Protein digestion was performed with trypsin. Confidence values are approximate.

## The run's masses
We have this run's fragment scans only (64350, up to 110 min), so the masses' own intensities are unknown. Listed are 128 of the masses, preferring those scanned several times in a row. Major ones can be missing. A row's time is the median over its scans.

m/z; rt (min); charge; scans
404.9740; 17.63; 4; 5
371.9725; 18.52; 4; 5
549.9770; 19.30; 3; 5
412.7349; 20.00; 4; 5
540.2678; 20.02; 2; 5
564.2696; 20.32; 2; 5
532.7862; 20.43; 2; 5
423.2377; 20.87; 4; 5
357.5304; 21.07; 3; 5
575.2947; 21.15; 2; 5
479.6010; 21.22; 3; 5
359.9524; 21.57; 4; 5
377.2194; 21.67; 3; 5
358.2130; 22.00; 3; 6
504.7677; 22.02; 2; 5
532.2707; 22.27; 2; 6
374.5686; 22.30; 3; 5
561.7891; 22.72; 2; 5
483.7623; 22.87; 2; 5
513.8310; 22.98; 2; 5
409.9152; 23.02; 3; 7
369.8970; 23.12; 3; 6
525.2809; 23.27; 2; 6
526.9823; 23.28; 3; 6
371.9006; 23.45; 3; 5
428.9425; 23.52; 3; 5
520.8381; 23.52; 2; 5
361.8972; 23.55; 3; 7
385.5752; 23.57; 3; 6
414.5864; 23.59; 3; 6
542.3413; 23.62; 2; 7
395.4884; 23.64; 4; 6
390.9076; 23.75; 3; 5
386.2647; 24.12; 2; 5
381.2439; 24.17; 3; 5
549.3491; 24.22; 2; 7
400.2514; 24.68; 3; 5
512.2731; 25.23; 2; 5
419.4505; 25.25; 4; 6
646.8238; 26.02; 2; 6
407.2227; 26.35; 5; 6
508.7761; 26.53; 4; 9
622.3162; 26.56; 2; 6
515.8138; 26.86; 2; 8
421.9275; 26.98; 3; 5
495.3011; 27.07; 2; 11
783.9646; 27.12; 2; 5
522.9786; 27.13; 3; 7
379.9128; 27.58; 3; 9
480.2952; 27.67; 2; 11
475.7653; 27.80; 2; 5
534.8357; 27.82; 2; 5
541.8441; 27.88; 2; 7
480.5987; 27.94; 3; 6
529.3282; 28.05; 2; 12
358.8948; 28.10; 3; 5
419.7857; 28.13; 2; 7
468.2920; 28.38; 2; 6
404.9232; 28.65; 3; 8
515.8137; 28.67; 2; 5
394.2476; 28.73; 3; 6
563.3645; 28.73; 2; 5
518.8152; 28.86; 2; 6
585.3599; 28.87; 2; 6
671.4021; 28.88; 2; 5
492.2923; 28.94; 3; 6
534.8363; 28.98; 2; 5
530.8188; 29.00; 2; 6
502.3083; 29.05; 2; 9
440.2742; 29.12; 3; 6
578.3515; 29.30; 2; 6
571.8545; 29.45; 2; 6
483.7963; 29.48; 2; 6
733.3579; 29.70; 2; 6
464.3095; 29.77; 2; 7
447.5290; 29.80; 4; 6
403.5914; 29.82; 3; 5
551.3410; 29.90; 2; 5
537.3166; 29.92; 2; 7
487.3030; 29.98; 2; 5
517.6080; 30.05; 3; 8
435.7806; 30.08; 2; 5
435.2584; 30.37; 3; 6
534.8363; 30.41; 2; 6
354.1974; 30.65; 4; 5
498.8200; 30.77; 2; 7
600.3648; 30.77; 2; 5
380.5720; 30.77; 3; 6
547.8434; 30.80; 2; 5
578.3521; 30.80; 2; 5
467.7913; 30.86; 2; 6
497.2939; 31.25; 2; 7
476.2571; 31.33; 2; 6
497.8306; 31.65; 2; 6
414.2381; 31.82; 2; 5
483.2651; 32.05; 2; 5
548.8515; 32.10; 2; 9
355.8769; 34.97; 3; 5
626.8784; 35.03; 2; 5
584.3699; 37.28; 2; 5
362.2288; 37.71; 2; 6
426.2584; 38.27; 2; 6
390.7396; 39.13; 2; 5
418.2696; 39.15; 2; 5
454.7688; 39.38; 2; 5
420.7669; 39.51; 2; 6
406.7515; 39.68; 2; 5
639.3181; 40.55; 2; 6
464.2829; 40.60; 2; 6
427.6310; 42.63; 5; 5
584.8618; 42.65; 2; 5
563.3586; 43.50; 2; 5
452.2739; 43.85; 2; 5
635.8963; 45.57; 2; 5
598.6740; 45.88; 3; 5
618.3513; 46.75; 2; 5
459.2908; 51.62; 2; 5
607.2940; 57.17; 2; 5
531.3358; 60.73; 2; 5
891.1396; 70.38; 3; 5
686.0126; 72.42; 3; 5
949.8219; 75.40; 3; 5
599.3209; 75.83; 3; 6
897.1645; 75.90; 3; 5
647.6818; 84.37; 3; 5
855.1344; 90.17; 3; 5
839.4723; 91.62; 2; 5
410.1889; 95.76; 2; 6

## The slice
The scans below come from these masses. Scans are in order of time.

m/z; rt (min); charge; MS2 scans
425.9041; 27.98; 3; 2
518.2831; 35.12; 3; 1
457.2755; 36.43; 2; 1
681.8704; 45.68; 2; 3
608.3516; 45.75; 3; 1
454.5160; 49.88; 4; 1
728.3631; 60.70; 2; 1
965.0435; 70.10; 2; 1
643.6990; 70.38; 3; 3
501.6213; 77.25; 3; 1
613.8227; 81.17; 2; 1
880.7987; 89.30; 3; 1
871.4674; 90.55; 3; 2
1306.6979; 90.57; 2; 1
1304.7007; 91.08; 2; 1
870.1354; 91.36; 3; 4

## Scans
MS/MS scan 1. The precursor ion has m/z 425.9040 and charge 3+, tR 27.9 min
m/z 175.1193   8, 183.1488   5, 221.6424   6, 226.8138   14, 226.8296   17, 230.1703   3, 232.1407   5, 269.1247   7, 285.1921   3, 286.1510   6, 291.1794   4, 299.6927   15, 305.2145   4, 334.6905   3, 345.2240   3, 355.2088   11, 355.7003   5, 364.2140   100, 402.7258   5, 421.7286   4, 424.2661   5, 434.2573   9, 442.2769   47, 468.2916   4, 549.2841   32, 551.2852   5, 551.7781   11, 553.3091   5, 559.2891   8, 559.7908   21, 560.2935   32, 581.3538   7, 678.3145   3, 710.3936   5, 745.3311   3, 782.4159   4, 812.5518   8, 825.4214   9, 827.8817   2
Peptide call: (tmtpro)-EDERPIGR 99%
Interpreted peaks: {"175.1193": "y1", "221.6424": "y4^2", "232.1407": "y2", "286.1510": "int. ER", "291.1794": "y5-17^2", "299.6927": "y5^2", "305.2145": "intact tag", "345.2240": "y3", "355.2088": "y6-18^2", "355.7003": "y6-17^2", "364.2140": "y6^2", "421.7286": "y7^2", "424.2661": "y4-18", "434.2573": "b1", "442.2769": "y4", "549.2841": "b2", "581.3538": "y5-17", "710.3936": "y6-17", "825.4214": "y7-17"}

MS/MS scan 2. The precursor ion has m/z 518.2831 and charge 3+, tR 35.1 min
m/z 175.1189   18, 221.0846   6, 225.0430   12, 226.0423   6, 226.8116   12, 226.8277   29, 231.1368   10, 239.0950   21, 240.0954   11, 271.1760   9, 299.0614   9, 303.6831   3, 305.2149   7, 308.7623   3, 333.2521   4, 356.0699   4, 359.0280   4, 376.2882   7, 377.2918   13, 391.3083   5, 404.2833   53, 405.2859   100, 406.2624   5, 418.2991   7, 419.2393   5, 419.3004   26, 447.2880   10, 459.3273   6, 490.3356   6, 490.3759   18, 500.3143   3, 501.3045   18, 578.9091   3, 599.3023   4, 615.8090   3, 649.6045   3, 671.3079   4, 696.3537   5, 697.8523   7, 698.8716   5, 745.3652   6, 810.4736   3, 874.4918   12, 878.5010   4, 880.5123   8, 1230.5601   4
Peptide call: unassigned

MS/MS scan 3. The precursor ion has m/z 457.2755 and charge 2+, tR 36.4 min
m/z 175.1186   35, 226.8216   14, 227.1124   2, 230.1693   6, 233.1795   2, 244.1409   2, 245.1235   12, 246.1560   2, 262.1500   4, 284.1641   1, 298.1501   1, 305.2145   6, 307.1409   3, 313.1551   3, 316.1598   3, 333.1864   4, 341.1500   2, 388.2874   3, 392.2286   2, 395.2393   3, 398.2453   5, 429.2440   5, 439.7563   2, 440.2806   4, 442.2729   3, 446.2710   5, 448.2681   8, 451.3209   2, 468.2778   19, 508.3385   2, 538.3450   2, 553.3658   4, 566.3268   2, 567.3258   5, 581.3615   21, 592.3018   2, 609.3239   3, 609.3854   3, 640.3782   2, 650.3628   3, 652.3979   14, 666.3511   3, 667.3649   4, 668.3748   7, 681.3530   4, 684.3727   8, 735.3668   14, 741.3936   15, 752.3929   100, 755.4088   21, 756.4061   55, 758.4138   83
Peptide call: no reliable match

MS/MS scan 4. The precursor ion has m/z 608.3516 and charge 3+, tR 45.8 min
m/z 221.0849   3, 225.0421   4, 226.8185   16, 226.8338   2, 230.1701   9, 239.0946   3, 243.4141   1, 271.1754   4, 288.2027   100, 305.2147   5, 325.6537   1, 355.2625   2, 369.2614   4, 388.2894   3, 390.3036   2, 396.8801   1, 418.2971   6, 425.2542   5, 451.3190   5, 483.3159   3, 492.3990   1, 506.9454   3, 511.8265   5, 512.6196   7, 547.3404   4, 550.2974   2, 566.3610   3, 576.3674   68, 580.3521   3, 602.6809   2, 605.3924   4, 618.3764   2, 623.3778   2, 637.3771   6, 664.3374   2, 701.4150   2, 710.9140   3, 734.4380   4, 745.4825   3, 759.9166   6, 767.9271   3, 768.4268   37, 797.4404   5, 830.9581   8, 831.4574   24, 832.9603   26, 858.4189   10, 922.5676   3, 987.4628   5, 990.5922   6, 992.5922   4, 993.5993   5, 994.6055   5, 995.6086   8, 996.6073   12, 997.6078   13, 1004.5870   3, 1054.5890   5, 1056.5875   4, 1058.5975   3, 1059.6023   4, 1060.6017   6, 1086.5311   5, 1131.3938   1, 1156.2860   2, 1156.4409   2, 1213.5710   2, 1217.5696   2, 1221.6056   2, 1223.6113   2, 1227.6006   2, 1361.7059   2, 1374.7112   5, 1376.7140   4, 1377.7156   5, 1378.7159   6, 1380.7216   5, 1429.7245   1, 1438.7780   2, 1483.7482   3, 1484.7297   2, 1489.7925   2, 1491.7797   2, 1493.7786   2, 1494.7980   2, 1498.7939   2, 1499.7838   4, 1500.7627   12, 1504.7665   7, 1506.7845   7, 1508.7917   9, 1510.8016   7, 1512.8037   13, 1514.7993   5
Peptide call: (tmtpro)-K(tmtpro)VEGHNFDIR 99%
Interpreted peaks: {"271.1754": "y2-17", "288.2027": "y2", "305.2147": "intact tag", "369.2614": "b1^2", "483.3159": "b3^2", "511.8265": "b4^2", "550.2974": "y4", "580.3521": "b5^2", "602.6809": "parent-17^3", "637.3771": "b6^2", "664.3374": "y5", "710.9140": "b7^2", "759.9166": "b8-17^2", "768.4268": "b8^2", "858.4189": "y7", "987.4628": "y8", "1086.5311": "y9"}

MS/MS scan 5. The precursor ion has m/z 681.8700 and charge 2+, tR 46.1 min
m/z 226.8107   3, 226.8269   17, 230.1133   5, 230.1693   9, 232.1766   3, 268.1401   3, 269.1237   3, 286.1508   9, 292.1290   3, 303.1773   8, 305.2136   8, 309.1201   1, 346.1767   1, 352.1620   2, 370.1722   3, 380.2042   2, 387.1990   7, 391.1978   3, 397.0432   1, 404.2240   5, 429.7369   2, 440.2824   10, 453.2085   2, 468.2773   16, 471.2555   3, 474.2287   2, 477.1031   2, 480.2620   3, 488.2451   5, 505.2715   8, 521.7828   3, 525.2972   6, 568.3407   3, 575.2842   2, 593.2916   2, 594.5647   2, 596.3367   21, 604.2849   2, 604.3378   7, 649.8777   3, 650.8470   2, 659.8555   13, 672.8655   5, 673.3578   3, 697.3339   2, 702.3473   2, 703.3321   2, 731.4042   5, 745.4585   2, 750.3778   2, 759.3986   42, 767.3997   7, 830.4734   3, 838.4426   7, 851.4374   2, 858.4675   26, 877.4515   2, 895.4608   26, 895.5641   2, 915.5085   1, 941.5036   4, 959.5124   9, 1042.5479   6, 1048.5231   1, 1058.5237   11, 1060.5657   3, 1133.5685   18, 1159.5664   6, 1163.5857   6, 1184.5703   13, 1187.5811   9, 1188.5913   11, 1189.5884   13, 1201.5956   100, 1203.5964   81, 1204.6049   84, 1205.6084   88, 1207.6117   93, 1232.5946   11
Peptide call: (tmtpro)-YGAYVTTQR 99%
Interpreted peaks: {"286.1508": "y2-17", "292.1290": "int. GAY", "303.1773": "y2", "305.2136": "intact tag", "387.1990": "y3-17", "391.1978": "int. GAYV", "404.2240": "y3", "440.2824": "a1", "468.2773": "b1", "488.2451": "y4-17", "505.2715": "y4", "525.2972": "b2", "568.3407": "a3", "596.3367": "b3", "604.3378": "y5", "672.8655": "parent-18^2", "673.3578": "parent-17^2", "731.4042": "a4", "750.3778": "y6-17", "759.3986": "b4", "767.3997": "y6", "830.4734": "a5", "838.4426": "y7", "858.4675": "b5", "877.4515": "y8-18", "895.4608": "y8", "941.5036": "b6-18", "959.5124": "b6", "1042.5479": "b7-18", "1060.5657": "b7"}

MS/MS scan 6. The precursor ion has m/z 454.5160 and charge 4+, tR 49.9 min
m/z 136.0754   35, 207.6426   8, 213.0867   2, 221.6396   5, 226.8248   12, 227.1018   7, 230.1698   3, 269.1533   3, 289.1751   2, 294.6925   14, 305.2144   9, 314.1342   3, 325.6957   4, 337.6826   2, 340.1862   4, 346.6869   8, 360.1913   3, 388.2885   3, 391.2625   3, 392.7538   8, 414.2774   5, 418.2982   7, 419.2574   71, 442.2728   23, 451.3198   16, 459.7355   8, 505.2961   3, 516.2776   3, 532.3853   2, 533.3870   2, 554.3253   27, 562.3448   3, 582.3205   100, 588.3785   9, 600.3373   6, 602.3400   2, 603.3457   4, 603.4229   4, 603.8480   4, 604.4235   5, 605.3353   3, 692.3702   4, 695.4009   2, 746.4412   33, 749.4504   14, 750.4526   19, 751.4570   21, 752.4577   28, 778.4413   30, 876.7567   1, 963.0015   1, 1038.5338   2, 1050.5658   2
Peptide call: (tmtpro)-HYSPEIPVHK(tmtpro) 99%
Interpreted peaks: {"136.0754": "imm Y", "221.6396": "b1^2", "294.6925": "y2^2", "305.2144": "intact tag", "314.1342": "int. SPE", "337.6826": "b3-18^2", "340.1862": "int. PEI", "346.6869": "b3^2", "392.7538": "y4^2", "414.2774": "a1", "442.2728": "b1", "451.3198": "y1", "459.7355": "b5^2", "516.2776": "b6^2", "562.3448": "y7^2", "588.3785": "y2", "605.3353": "b2", "692.3702": "b3"}

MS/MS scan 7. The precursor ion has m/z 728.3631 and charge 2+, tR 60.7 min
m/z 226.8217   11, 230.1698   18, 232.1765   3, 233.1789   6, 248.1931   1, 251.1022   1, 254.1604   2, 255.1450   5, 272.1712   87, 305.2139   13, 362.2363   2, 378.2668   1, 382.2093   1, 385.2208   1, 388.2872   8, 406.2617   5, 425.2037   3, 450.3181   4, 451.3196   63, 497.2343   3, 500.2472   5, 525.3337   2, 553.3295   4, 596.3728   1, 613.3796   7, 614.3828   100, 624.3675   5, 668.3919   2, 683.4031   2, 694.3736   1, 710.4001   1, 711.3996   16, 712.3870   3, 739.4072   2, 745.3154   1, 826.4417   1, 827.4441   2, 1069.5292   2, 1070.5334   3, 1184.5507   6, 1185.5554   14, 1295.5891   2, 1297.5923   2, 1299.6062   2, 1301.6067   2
Peptide call: (tmtpro)-TFWSGADDPR 99%
Interpreted peaks: {"254.1604": "y2-18", "255.1450": "y2-17", "272.1712": "y2", "305.2139": "intact tag", "378.2668": "a1", "406.2617": "b1", "525.3337": "a2", "553.3295": "b2", "739.4072": "b3", "826.4417": "b4", "1069.5292": "b7", "1184.5507": "b8"}

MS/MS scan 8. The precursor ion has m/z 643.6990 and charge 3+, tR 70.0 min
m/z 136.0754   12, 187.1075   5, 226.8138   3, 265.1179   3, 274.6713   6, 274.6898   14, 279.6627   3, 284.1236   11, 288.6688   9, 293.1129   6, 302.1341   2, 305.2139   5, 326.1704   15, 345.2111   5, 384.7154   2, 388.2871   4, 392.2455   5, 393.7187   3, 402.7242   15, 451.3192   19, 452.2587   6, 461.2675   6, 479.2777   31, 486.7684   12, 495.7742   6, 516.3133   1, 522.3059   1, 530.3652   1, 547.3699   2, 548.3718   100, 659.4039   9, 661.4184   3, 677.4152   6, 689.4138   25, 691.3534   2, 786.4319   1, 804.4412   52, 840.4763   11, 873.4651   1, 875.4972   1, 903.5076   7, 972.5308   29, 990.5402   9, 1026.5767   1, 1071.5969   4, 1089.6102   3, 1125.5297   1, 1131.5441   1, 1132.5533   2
Peptide call: (tmtpro)-SSPLDVSVYEPK(tmtpro) 99%
Interpreted peaks: {"136.0754": "imm Y", "187.1075": "int. VS", "265.1179": "int. YE-28", "274.6898": "y2^2", "284.1236": "int. DVS-18", "293.1129": "int. YE", "302.1341": "int. DVS", "305.2139": "intact tag", "326.1704": "int. PLD", "392.2455": "b1", "451.3192": "y1", "461.2675": "b2-18", "479.2777": "b2", "530.3652": "y2-18", "548.3718": "y2", "659.4039": "y3-18", "661.4184": "a4", "677.4152": "y3", "689.4138": "b4", "786.4319": "b5-18", "804.4412": "b5", "840.4763": "y4", "903.5076": "b6", "972.5308": "b7-18", "990.5402": "b7", "1026.5767": "y6", "1071.5969": "b8-18", "1089.6102": "b8"}

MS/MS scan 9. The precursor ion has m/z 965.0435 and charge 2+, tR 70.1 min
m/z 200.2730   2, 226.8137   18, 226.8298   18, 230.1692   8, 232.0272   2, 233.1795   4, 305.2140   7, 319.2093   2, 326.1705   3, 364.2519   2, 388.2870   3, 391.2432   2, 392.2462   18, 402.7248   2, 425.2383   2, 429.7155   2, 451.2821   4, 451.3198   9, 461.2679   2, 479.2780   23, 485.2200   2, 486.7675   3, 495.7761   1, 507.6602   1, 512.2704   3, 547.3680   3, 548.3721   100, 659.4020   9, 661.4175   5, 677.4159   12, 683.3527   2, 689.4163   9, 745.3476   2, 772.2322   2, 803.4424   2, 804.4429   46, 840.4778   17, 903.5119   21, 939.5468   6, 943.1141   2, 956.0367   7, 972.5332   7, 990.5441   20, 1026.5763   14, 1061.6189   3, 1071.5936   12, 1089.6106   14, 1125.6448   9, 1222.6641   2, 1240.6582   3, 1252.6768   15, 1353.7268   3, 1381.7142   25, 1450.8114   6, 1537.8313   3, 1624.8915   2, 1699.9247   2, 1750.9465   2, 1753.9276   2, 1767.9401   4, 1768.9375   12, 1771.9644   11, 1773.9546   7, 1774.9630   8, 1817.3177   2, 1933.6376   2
The same neutral mass as scan 8, in a different charge state and at about the same time. Recurring here: scan 8's b6, b7, b8, y1, y2, y3, y4 and y6.
Peptide call: (tmtpro)-SSPLDVSVYEPK(tmtpro) 99%
Interpreted peaks: {"305.2140": "intact tag", "326.1705": "int. PLD", "364.2519": "a1", "392.2462": "b1", "425.2383": "int. PLDV", "451.2821": "a2", "451.3198": "y1", "461.2679": "b2-18", "479.2780": "b2", "512.2704": "int. PLDVS", "548.3721": "y2", "659.4020": "y3-18", "661.4175": "a4", "677.4159": "y3", "689.4163": "b4", "804.4429": "b5", "840.4778": "y4", "903.5119": "b6", "939.5468": "y5", "956.0367": "parent-18^2", "972.5332": "b7-18", "990.5441": "b7", "1026.5763": "y6", "1061.6189": "a8", "1071.5936": "b8-18", "1089.6106": "b8", "1125.6448": "y7", "1222.6641": "y8-18", "1252.6768": "b9", "1353.7268": "a10", "1381.7142": "b10", "1450.8114": "y10", "1537.8313": "y11"}

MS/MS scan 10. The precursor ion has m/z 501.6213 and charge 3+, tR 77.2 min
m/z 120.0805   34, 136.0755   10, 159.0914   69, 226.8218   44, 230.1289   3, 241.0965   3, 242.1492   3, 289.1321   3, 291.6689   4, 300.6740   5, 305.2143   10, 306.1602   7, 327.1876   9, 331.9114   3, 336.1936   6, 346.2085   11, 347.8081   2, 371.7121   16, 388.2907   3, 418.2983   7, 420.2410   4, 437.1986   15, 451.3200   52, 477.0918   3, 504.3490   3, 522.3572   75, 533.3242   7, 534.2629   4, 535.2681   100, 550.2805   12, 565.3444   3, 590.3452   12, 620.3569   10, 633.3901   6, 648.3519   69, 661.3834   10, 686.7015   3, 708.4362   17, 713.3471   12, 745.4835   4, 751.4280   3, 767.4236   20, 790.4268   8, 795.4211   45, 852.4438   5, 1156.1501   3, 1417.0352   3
Peptide call: (tmtpro)-DDIFWAK(tmtpro) 99%
Interpreted peaks: {"120.0805": "imm F", "159.0914": "imm W", "305.2143": "intact tag", "346.2085": "y3-17^2", "420.2410": "b1", "451.3200": "y1", "504.3490": "y2-18", "522.3572": "y2", "535.2681": "b2", "620.3569": "a3", "648.3519": "b3", "708.4362": "y3", "767.4236": "a4", "795.4211": "b4"}

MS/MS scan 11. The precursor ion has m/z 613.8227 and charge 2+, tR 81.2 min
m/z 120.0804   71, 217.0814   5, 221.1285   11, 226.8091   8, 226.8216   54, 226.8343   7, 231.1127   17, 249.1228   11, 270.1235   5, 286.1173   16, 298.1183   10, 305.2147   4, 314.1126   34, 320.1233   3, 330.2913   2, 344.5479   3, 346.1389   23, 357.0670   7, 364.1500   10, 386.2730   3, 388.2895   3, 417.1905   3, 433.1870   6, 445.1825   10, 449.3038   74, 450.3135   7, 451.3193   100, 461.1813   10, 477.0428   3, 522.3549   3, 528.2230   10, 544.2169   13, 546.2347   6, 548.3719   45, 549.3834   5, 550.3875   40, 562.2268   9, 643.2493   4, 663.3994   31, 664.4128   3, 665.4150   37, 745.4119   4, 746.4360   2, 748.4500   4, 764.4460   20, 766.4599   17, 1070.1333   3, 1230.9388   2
Peptide call: none found

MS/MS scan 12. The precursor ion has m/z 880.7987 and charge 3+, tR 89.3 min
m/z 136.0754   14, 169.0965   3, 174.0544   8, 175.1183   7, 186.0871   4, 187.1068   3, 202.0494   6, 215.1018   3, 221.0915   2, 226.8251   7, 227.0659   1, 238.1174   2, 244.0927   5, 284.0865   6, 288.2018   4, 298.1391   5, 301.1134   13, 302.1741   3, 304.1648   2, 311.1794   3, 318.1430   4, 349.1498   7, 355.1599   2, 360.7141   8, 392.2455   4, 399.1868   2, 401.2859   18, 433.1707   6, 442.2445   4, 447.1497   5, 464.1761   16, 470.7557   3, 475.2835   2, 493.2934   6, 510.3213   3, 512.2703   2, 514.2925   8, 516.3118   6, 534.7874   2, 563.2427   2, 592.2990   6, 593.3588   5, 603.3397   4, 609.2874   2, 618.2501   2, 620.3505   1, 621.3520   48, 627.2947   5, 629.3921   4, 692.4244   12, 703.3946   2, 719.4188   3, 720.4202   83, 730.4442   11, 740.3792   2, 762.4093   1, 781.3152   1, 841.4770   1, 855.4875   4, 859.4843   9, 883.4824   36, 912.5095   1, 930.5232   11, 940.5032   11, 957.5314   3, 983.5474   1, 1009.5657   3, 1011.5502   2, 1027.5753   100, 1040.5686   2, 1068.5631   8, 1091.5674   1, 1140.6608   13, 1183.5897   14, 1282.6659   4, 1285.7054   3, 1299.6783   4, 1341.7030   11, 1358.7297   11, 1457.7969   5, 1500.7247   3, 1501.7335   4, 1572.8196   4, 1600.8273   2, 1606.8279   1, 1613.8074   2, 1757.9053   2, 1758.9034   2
Peptide call: (tmtpro)-STQVYGQDVW(diox)LPAETLDLIR 90%
Interpreted peaks: {"136.0754": "imm Y", "169.0965": "int. PA", "175.1183": "y1", "186.0871": "int. GQ", "187.1068": "int. DV-28", "215.1018": "int. DV", "221.0915": "int. YG", "244.0927": "int. QD", "288.2018": "y2", "298.1391": "int. PAE", "301.1134": "int. GQD", "318.1430": "int. VW(diox)", "349.1498": "int. YGQ", "392.2455": "b1", "399.1868": "int. PAET", "401.2859": "y3", "433.1707": "int. DVW(diox)", "464.1761": "int. YGQD", "475.2835": "b2-18", "493.2934": "b2", "512.2703": "int. PAETL", "514.2925": "y9^2", "516.3118": "y4", "593.3588": "a3", "603.3397": "b3-18", "621.3520": "b3", "627.2947": "int. PAETLD", "629.3921": "y5", "692.4244": "a4", "703.3946": "b4-17", "720.4202": "b4", "730.4442": "y6", "841.4770": "y7-18", "855.4875": "a5", "859.4843": "y7", "883.4824": "b5", "912.5095": "y8-18", "930.5232": "y8", "940.5032": "b6", "1009.5657": "y9-18", "1027.5753": "y9", "1040.5686": "a7", "1068.5631": "b7", "1140.6608": "y10", "1183.5897": "b8", "1282.6659": "b9", "1341.7030": "y11-17", "1358.7297": "y11", "1457.7969": "y12", "1500.7247": "b10", "1501.7335": "b10 13C", "1572.8196": "y13", "1613.8074": "b11", "1757.9053": "y15", "1758.9034": "y15 13C"}

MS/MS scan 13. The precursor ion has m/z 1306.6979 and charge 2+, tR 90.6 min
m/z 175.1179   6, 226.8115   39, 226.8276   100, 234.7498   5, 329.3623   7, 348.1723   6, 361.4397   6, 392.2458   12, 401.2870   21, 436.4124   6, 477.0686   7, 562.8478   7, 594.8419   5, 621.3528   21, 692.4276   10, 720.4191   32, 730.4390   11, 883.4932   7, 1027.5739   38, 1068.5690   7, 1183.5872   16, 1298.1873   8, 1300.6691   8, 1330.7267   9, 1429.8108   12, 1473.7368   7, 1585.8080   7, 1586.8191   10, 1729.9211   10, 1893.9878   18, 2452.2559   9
Against scan 12, the neutral mass is about 27.99 Da lighter. Shared peaks include that scan's b4, b5, b7, b8, y1, y3, y6 and y9. Shifted by that mass: scan 12's b11 to 1585.8080, y11 to 1330.7267, y12 to 1429.8108, y15 to 1729.9211.
Peptide call: (tmtpro)-STQVYGQDVW(kyn)LPAETLDLIR 85%; alternatively something else 15%
Interpreted peaks: {"175.1179": "y1", "392.2458": "b1", "401.2870": "y3", "621.3528": "b3", "692.4276": "a4", "720.4191": "b4", "730.4390": "y6", "883.4932": "b5", "1027.5739": "y9", "1068.5690": "b7", "1183.5872": "b8", "1298.1873": "parent-17^2", "1330.7267": "y11", "1429.8108": "y12", "1585.8080": "b11", "1586.8191": "b11 13C", "1729.9211": "y15"}

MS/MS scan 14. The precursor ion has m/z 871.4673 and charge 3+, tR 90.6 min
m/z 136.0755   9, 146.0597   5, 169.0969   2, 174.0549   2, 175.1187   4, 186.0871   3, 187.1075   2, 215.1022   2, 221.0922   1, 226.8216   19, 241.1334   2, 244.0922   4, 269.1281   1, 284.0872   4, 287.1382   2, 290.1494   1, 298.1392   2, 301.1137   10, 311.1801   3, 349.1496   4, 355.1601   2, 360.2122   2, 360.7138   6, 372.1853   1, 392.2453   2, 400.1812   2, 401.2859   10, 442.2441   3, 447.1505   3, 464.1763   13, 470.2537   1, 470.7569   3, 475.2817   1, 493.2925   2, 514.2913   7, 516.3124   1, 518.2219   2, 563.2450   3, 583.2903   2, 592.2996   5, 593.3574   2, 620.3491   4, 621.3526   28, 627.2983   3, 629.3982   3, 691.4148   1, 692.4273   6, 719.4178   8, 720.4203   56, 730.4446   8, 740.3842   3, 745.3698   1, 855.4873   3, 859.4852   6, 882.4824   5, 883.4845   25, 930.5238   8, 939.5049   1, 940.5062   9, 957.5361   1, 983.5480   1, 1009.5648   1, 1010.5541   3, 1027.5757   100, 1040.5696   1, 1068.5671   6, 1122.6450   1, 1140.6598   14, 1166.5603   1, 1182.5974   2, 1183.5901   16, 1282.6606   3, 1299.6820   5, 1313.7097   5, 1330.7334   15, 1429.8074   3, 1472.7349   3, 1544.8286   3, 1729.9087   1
The same neutral mass as scan 13, in a different charge state and at about the same time. The peaks in common include scan 13's b8, y1, y3, y6, y9, y11, y12 and y15.
Peptide call: (tmtpro)-STQVYGQDVW(kyn)LPAETLDLIR 90%
Interpreted peaks: {"136.0755": "imm Y", "169.0969": "int. PA", "175.1187": "y1", "186.0871": "int. GQ", "187.1075": "int. DV-28", "215.1022": "int. DV", "221.0922": "int. YG", "244.0922": "int. QD", "290.1494": "int. VW(kyn)", "298.1392": "int. PAE", "301.1137": "int. GQD", "349.1496": "int. YGQ", "392.2453": "b1", "400.1812": "int. GQDV", "401.2859": "y3", "464.1763": "int. YGQD", "475.2817": "b2-18", "493.2925": "b2", "514.2913": "y9^2", "516.3124": "y4", "593.3574": "a3", "621.3526": "b3", "627.2983": "int. PAETLD", "629.3982": "y5", "692.4273": "a4", "720.4203": "b4", "730.4446": "y6", "855.4873": "a5", "859.4852": "y7", "883.4845": "b5", "930.5238": "y8", "940.5062": "b6", "1009.5648": "y9-18", "1010.5541": "y9-17", "1027.5757": "y9", "1040.5696": "a7", "1068.5671": "b7", "1122.6450": "y10-18", "1140.6598": "y10", "1166.5603": "b8-17", "1183.5901": "b8", "1282.6606": "b9", "1313.7097": "y11-17", "1330.7334": "y11", "1429.8074": "y12", "1472.7349": "b10", "1544.8286": "y13", "1729.9087": "y15"}

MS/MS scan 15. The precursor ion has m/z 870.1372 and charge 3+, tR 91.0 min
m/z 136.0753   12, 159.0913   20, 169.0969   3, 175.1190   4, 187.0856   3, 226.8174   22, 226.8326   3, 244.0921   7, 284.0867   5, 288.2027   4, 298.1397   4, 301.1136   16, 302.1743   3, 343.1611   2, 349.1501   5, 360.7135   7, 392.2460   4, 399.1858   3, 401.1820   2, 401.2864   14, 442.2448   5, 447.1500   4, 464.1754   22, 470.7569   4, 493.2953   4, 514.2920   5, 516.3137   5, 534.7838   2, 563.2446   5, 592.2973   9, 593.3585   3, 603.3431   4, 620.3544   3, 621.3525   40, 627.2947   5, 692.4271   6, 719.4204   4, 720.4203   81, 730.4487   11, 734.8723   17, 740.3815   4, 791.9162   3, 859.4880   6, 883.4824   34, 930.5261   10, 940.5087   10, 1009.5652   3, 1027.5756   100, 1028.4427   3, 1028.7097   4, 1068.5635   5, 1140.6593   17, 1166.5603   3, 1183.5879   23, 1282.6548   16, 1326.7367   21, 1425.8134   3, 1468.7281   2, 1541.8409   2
Compared with scan 14, this peptide measures about 3.99 Da lighter. Recurring here: scan 14's y3, y4, y6, y7, y8, y9, y9^2 and y10. Shifted by that mass: scan 14's b10 to 1468.7281, y11 to 1326.7367, y12 to 1425.8134.
Peptide call: (tmtpro)-STQVYGQDVWLPAETLDLIR 99%
Interpreted peaks: {"136.0753": "imm Y", "159.0913": "imm W", "169.0969": "int. PA", "175.1190": "y1", "244.0921": "int. QD", "288.2027": "y2", "298.1397": "int. PAE", "301.1136": "int. GQD", "343.1611": "int. QDV", "349.1501": "int. YGQ", "392.2460": "b1", "399.1858": "int. PAET", "401.1820": "int. DVW", "401.2864": "y3", "464.1754": "int. YGQD", "493.2953": "b2", "514.2920": "y9^2", "516.3137": "y4", "593.3585": "a3", "603.3431": "b3-18", "621.3525": "b3", "627.2947": "int. PAETLD", "692.4271": "a4", "720.4203": "b4", "730.4487": "y6", "859.4880": "y7", "883.4824": "b5", "930.5261": "y8", "940.5087": "b6", "1009.5652": "y9-18", "1027.5756": "y9", "1068.5635": "b7", "1140.6593": "y10", "1166.5603": "b8-17", "1183.5879": "b8", "1282.6548": "b9", "1326.7367": "y11", "1425.8134": "y12", "1468.7281": "b10"}

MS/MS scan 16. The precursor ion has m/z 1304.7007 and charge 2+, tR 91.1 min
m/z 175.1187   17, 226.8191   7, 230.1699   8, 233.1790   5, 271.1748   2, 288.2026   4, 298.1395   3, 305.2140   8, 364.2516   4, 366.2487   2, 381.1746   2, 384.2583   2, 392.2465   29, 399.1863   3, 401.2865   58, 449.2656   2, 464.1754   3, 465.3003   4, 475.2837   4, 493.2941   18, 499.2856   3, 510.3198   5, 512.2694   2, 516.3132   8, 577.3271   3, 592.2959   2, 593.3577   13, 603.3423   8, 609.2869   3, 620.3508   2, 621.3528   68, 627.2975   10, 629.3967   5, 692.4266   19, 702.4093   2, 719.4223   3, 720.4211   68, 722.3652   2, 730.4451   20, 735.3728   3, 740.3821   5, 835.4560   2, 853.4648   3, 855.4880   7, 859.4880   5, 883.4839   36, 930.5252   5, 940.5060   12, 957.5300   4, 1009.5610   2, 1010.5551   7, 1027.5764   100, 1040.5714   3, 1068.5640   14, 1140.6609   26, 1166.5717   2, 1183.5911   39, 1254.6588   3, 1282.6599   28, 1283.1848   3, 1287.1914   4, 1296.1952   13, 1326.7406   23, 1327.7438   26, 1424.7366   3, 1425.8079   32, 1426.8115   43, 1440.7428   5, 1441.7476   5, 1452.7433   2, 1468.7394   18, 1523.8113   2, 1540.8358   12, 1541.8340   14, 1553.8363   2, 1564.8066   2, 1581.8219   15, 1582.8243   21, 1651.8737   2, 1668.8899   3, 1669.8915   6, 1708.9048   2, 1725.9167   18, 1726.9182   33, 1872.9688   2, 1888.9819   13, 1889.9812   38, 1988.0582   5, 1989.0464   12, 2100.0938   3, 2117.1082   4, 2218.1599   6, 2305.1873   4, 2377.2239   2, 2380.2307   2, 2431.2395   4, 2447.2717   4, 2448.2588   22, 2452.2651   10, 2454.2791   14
The same neutral mass as scan 15, in a different charge state and at about the same time. The peaks in common include that scan's y4, y6, y7, y8, y9, y10, y11 and y12.
Peptide call: (tmtpro)-STQVYGQDVWLPAETLDLIR 99%
Interpreted peaks: {"175.1187": "y1", "271.1748": "y2-17", "288.2026": "y2", "298.1395": "int. PAE", "305.2140": "intact tag", "364.2516": "a1", "384.2583": "y3-17", "392.2465": "b1", "399.1863": "int. PAET", "401.2865": "y3", "464.1754": "int. YGQD", "465.3003": "a2", "475.2837": "b2-18", "493.2941": "b2", "499.2856": "y4-17", "512.2694": "int. PAETL", "516.3132": "y4", "593.3577": "a3", "603.3423": "b3-18", "621.3528": "b3", "627.2975": "int. PAETLD", "629.3967": "y5", "692.4266": "a4", "702.4093": "b4-18", "720.4211": "b4", "730.4451": "y6", "855.4880": "a5", "859.4880": "y7", "883.4839": "b5", "930.5252": "y8", "940.5060": "b6", "1009.5610": "y9-18", "1010.5551": "y9-17", "1027.5764": "y9", "1040.5714": "a7", "1068.5640": "b7", "1140.6609": "y10", "1166.5717": "b8-17", "1183.5911": "b8", "1254.6588": "a9", "1282.6599": "b9", "1296.1952": "parent-17^2", "1326.7406": "y11", "1327.7438": "y11 13C", "1425.8079": "y12", "1426.8115": "y12 13C", "1440.7428": "a10", "1441.7476": "a10 13C", "1468.7394": "b10", "1523.8113": "y13-17", "1540.8358": "y13", "1541.8340": "y13 13C", "1553.8363": "a11", "1564.8066": "b11-17", "1581.8219": "b11", "1582.8243": "b11 13C", "1651.8737": "y14-17", "1668.8899": "y14", "1669.8915": "y14 13C", "1725.9167": "y15", "1726.9182": "y15 13C", "1888.9819": "y16", "1988.0582": "y17"}

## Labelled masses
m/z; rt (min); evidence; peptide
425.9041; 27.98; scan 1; (tmtpro)-EDERPIGR
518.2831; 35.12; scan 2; not assigned
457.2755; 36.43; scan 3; not assigned
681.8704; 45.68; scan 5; (tmtpro)-YGAYVTTQR
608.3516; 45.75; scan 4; (tmtpro)-K(tmtpro)VEGHNFDIR
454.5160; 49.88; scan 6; (tmtpro)-HYSPEIPVHK(tmtpro)
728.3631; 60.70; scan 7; (tmtpro)-TFWSGADDPR
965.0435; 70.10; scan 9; (tmtpro)-SSPLDVSVYEPK(tmtpro)
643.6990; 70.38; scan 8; (tmtpro)-SSPLDVSVYEPK(tmtpro)
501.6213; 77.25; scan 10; (tmtpro)-DDIFWAK(tmtpro)
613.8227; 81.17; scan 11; not assigned
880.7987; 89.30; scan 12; (tmtpro)-STQVYGQDVW(diox)LPAETLDLIR
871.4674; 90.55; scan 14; (tmtpro)-STQVYGQDVW(kyn)LPAETLDLIR
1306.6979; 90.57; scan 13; (tmtpro)-STQVYGQDVW(kyn)LPAETLDLIR
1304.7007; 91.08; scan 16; (tmtpro)-STQVYGQDVWLPAETLDLIR
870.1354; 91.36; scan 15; (tmtpro)-STQVYGQDVWLPAETLDLIR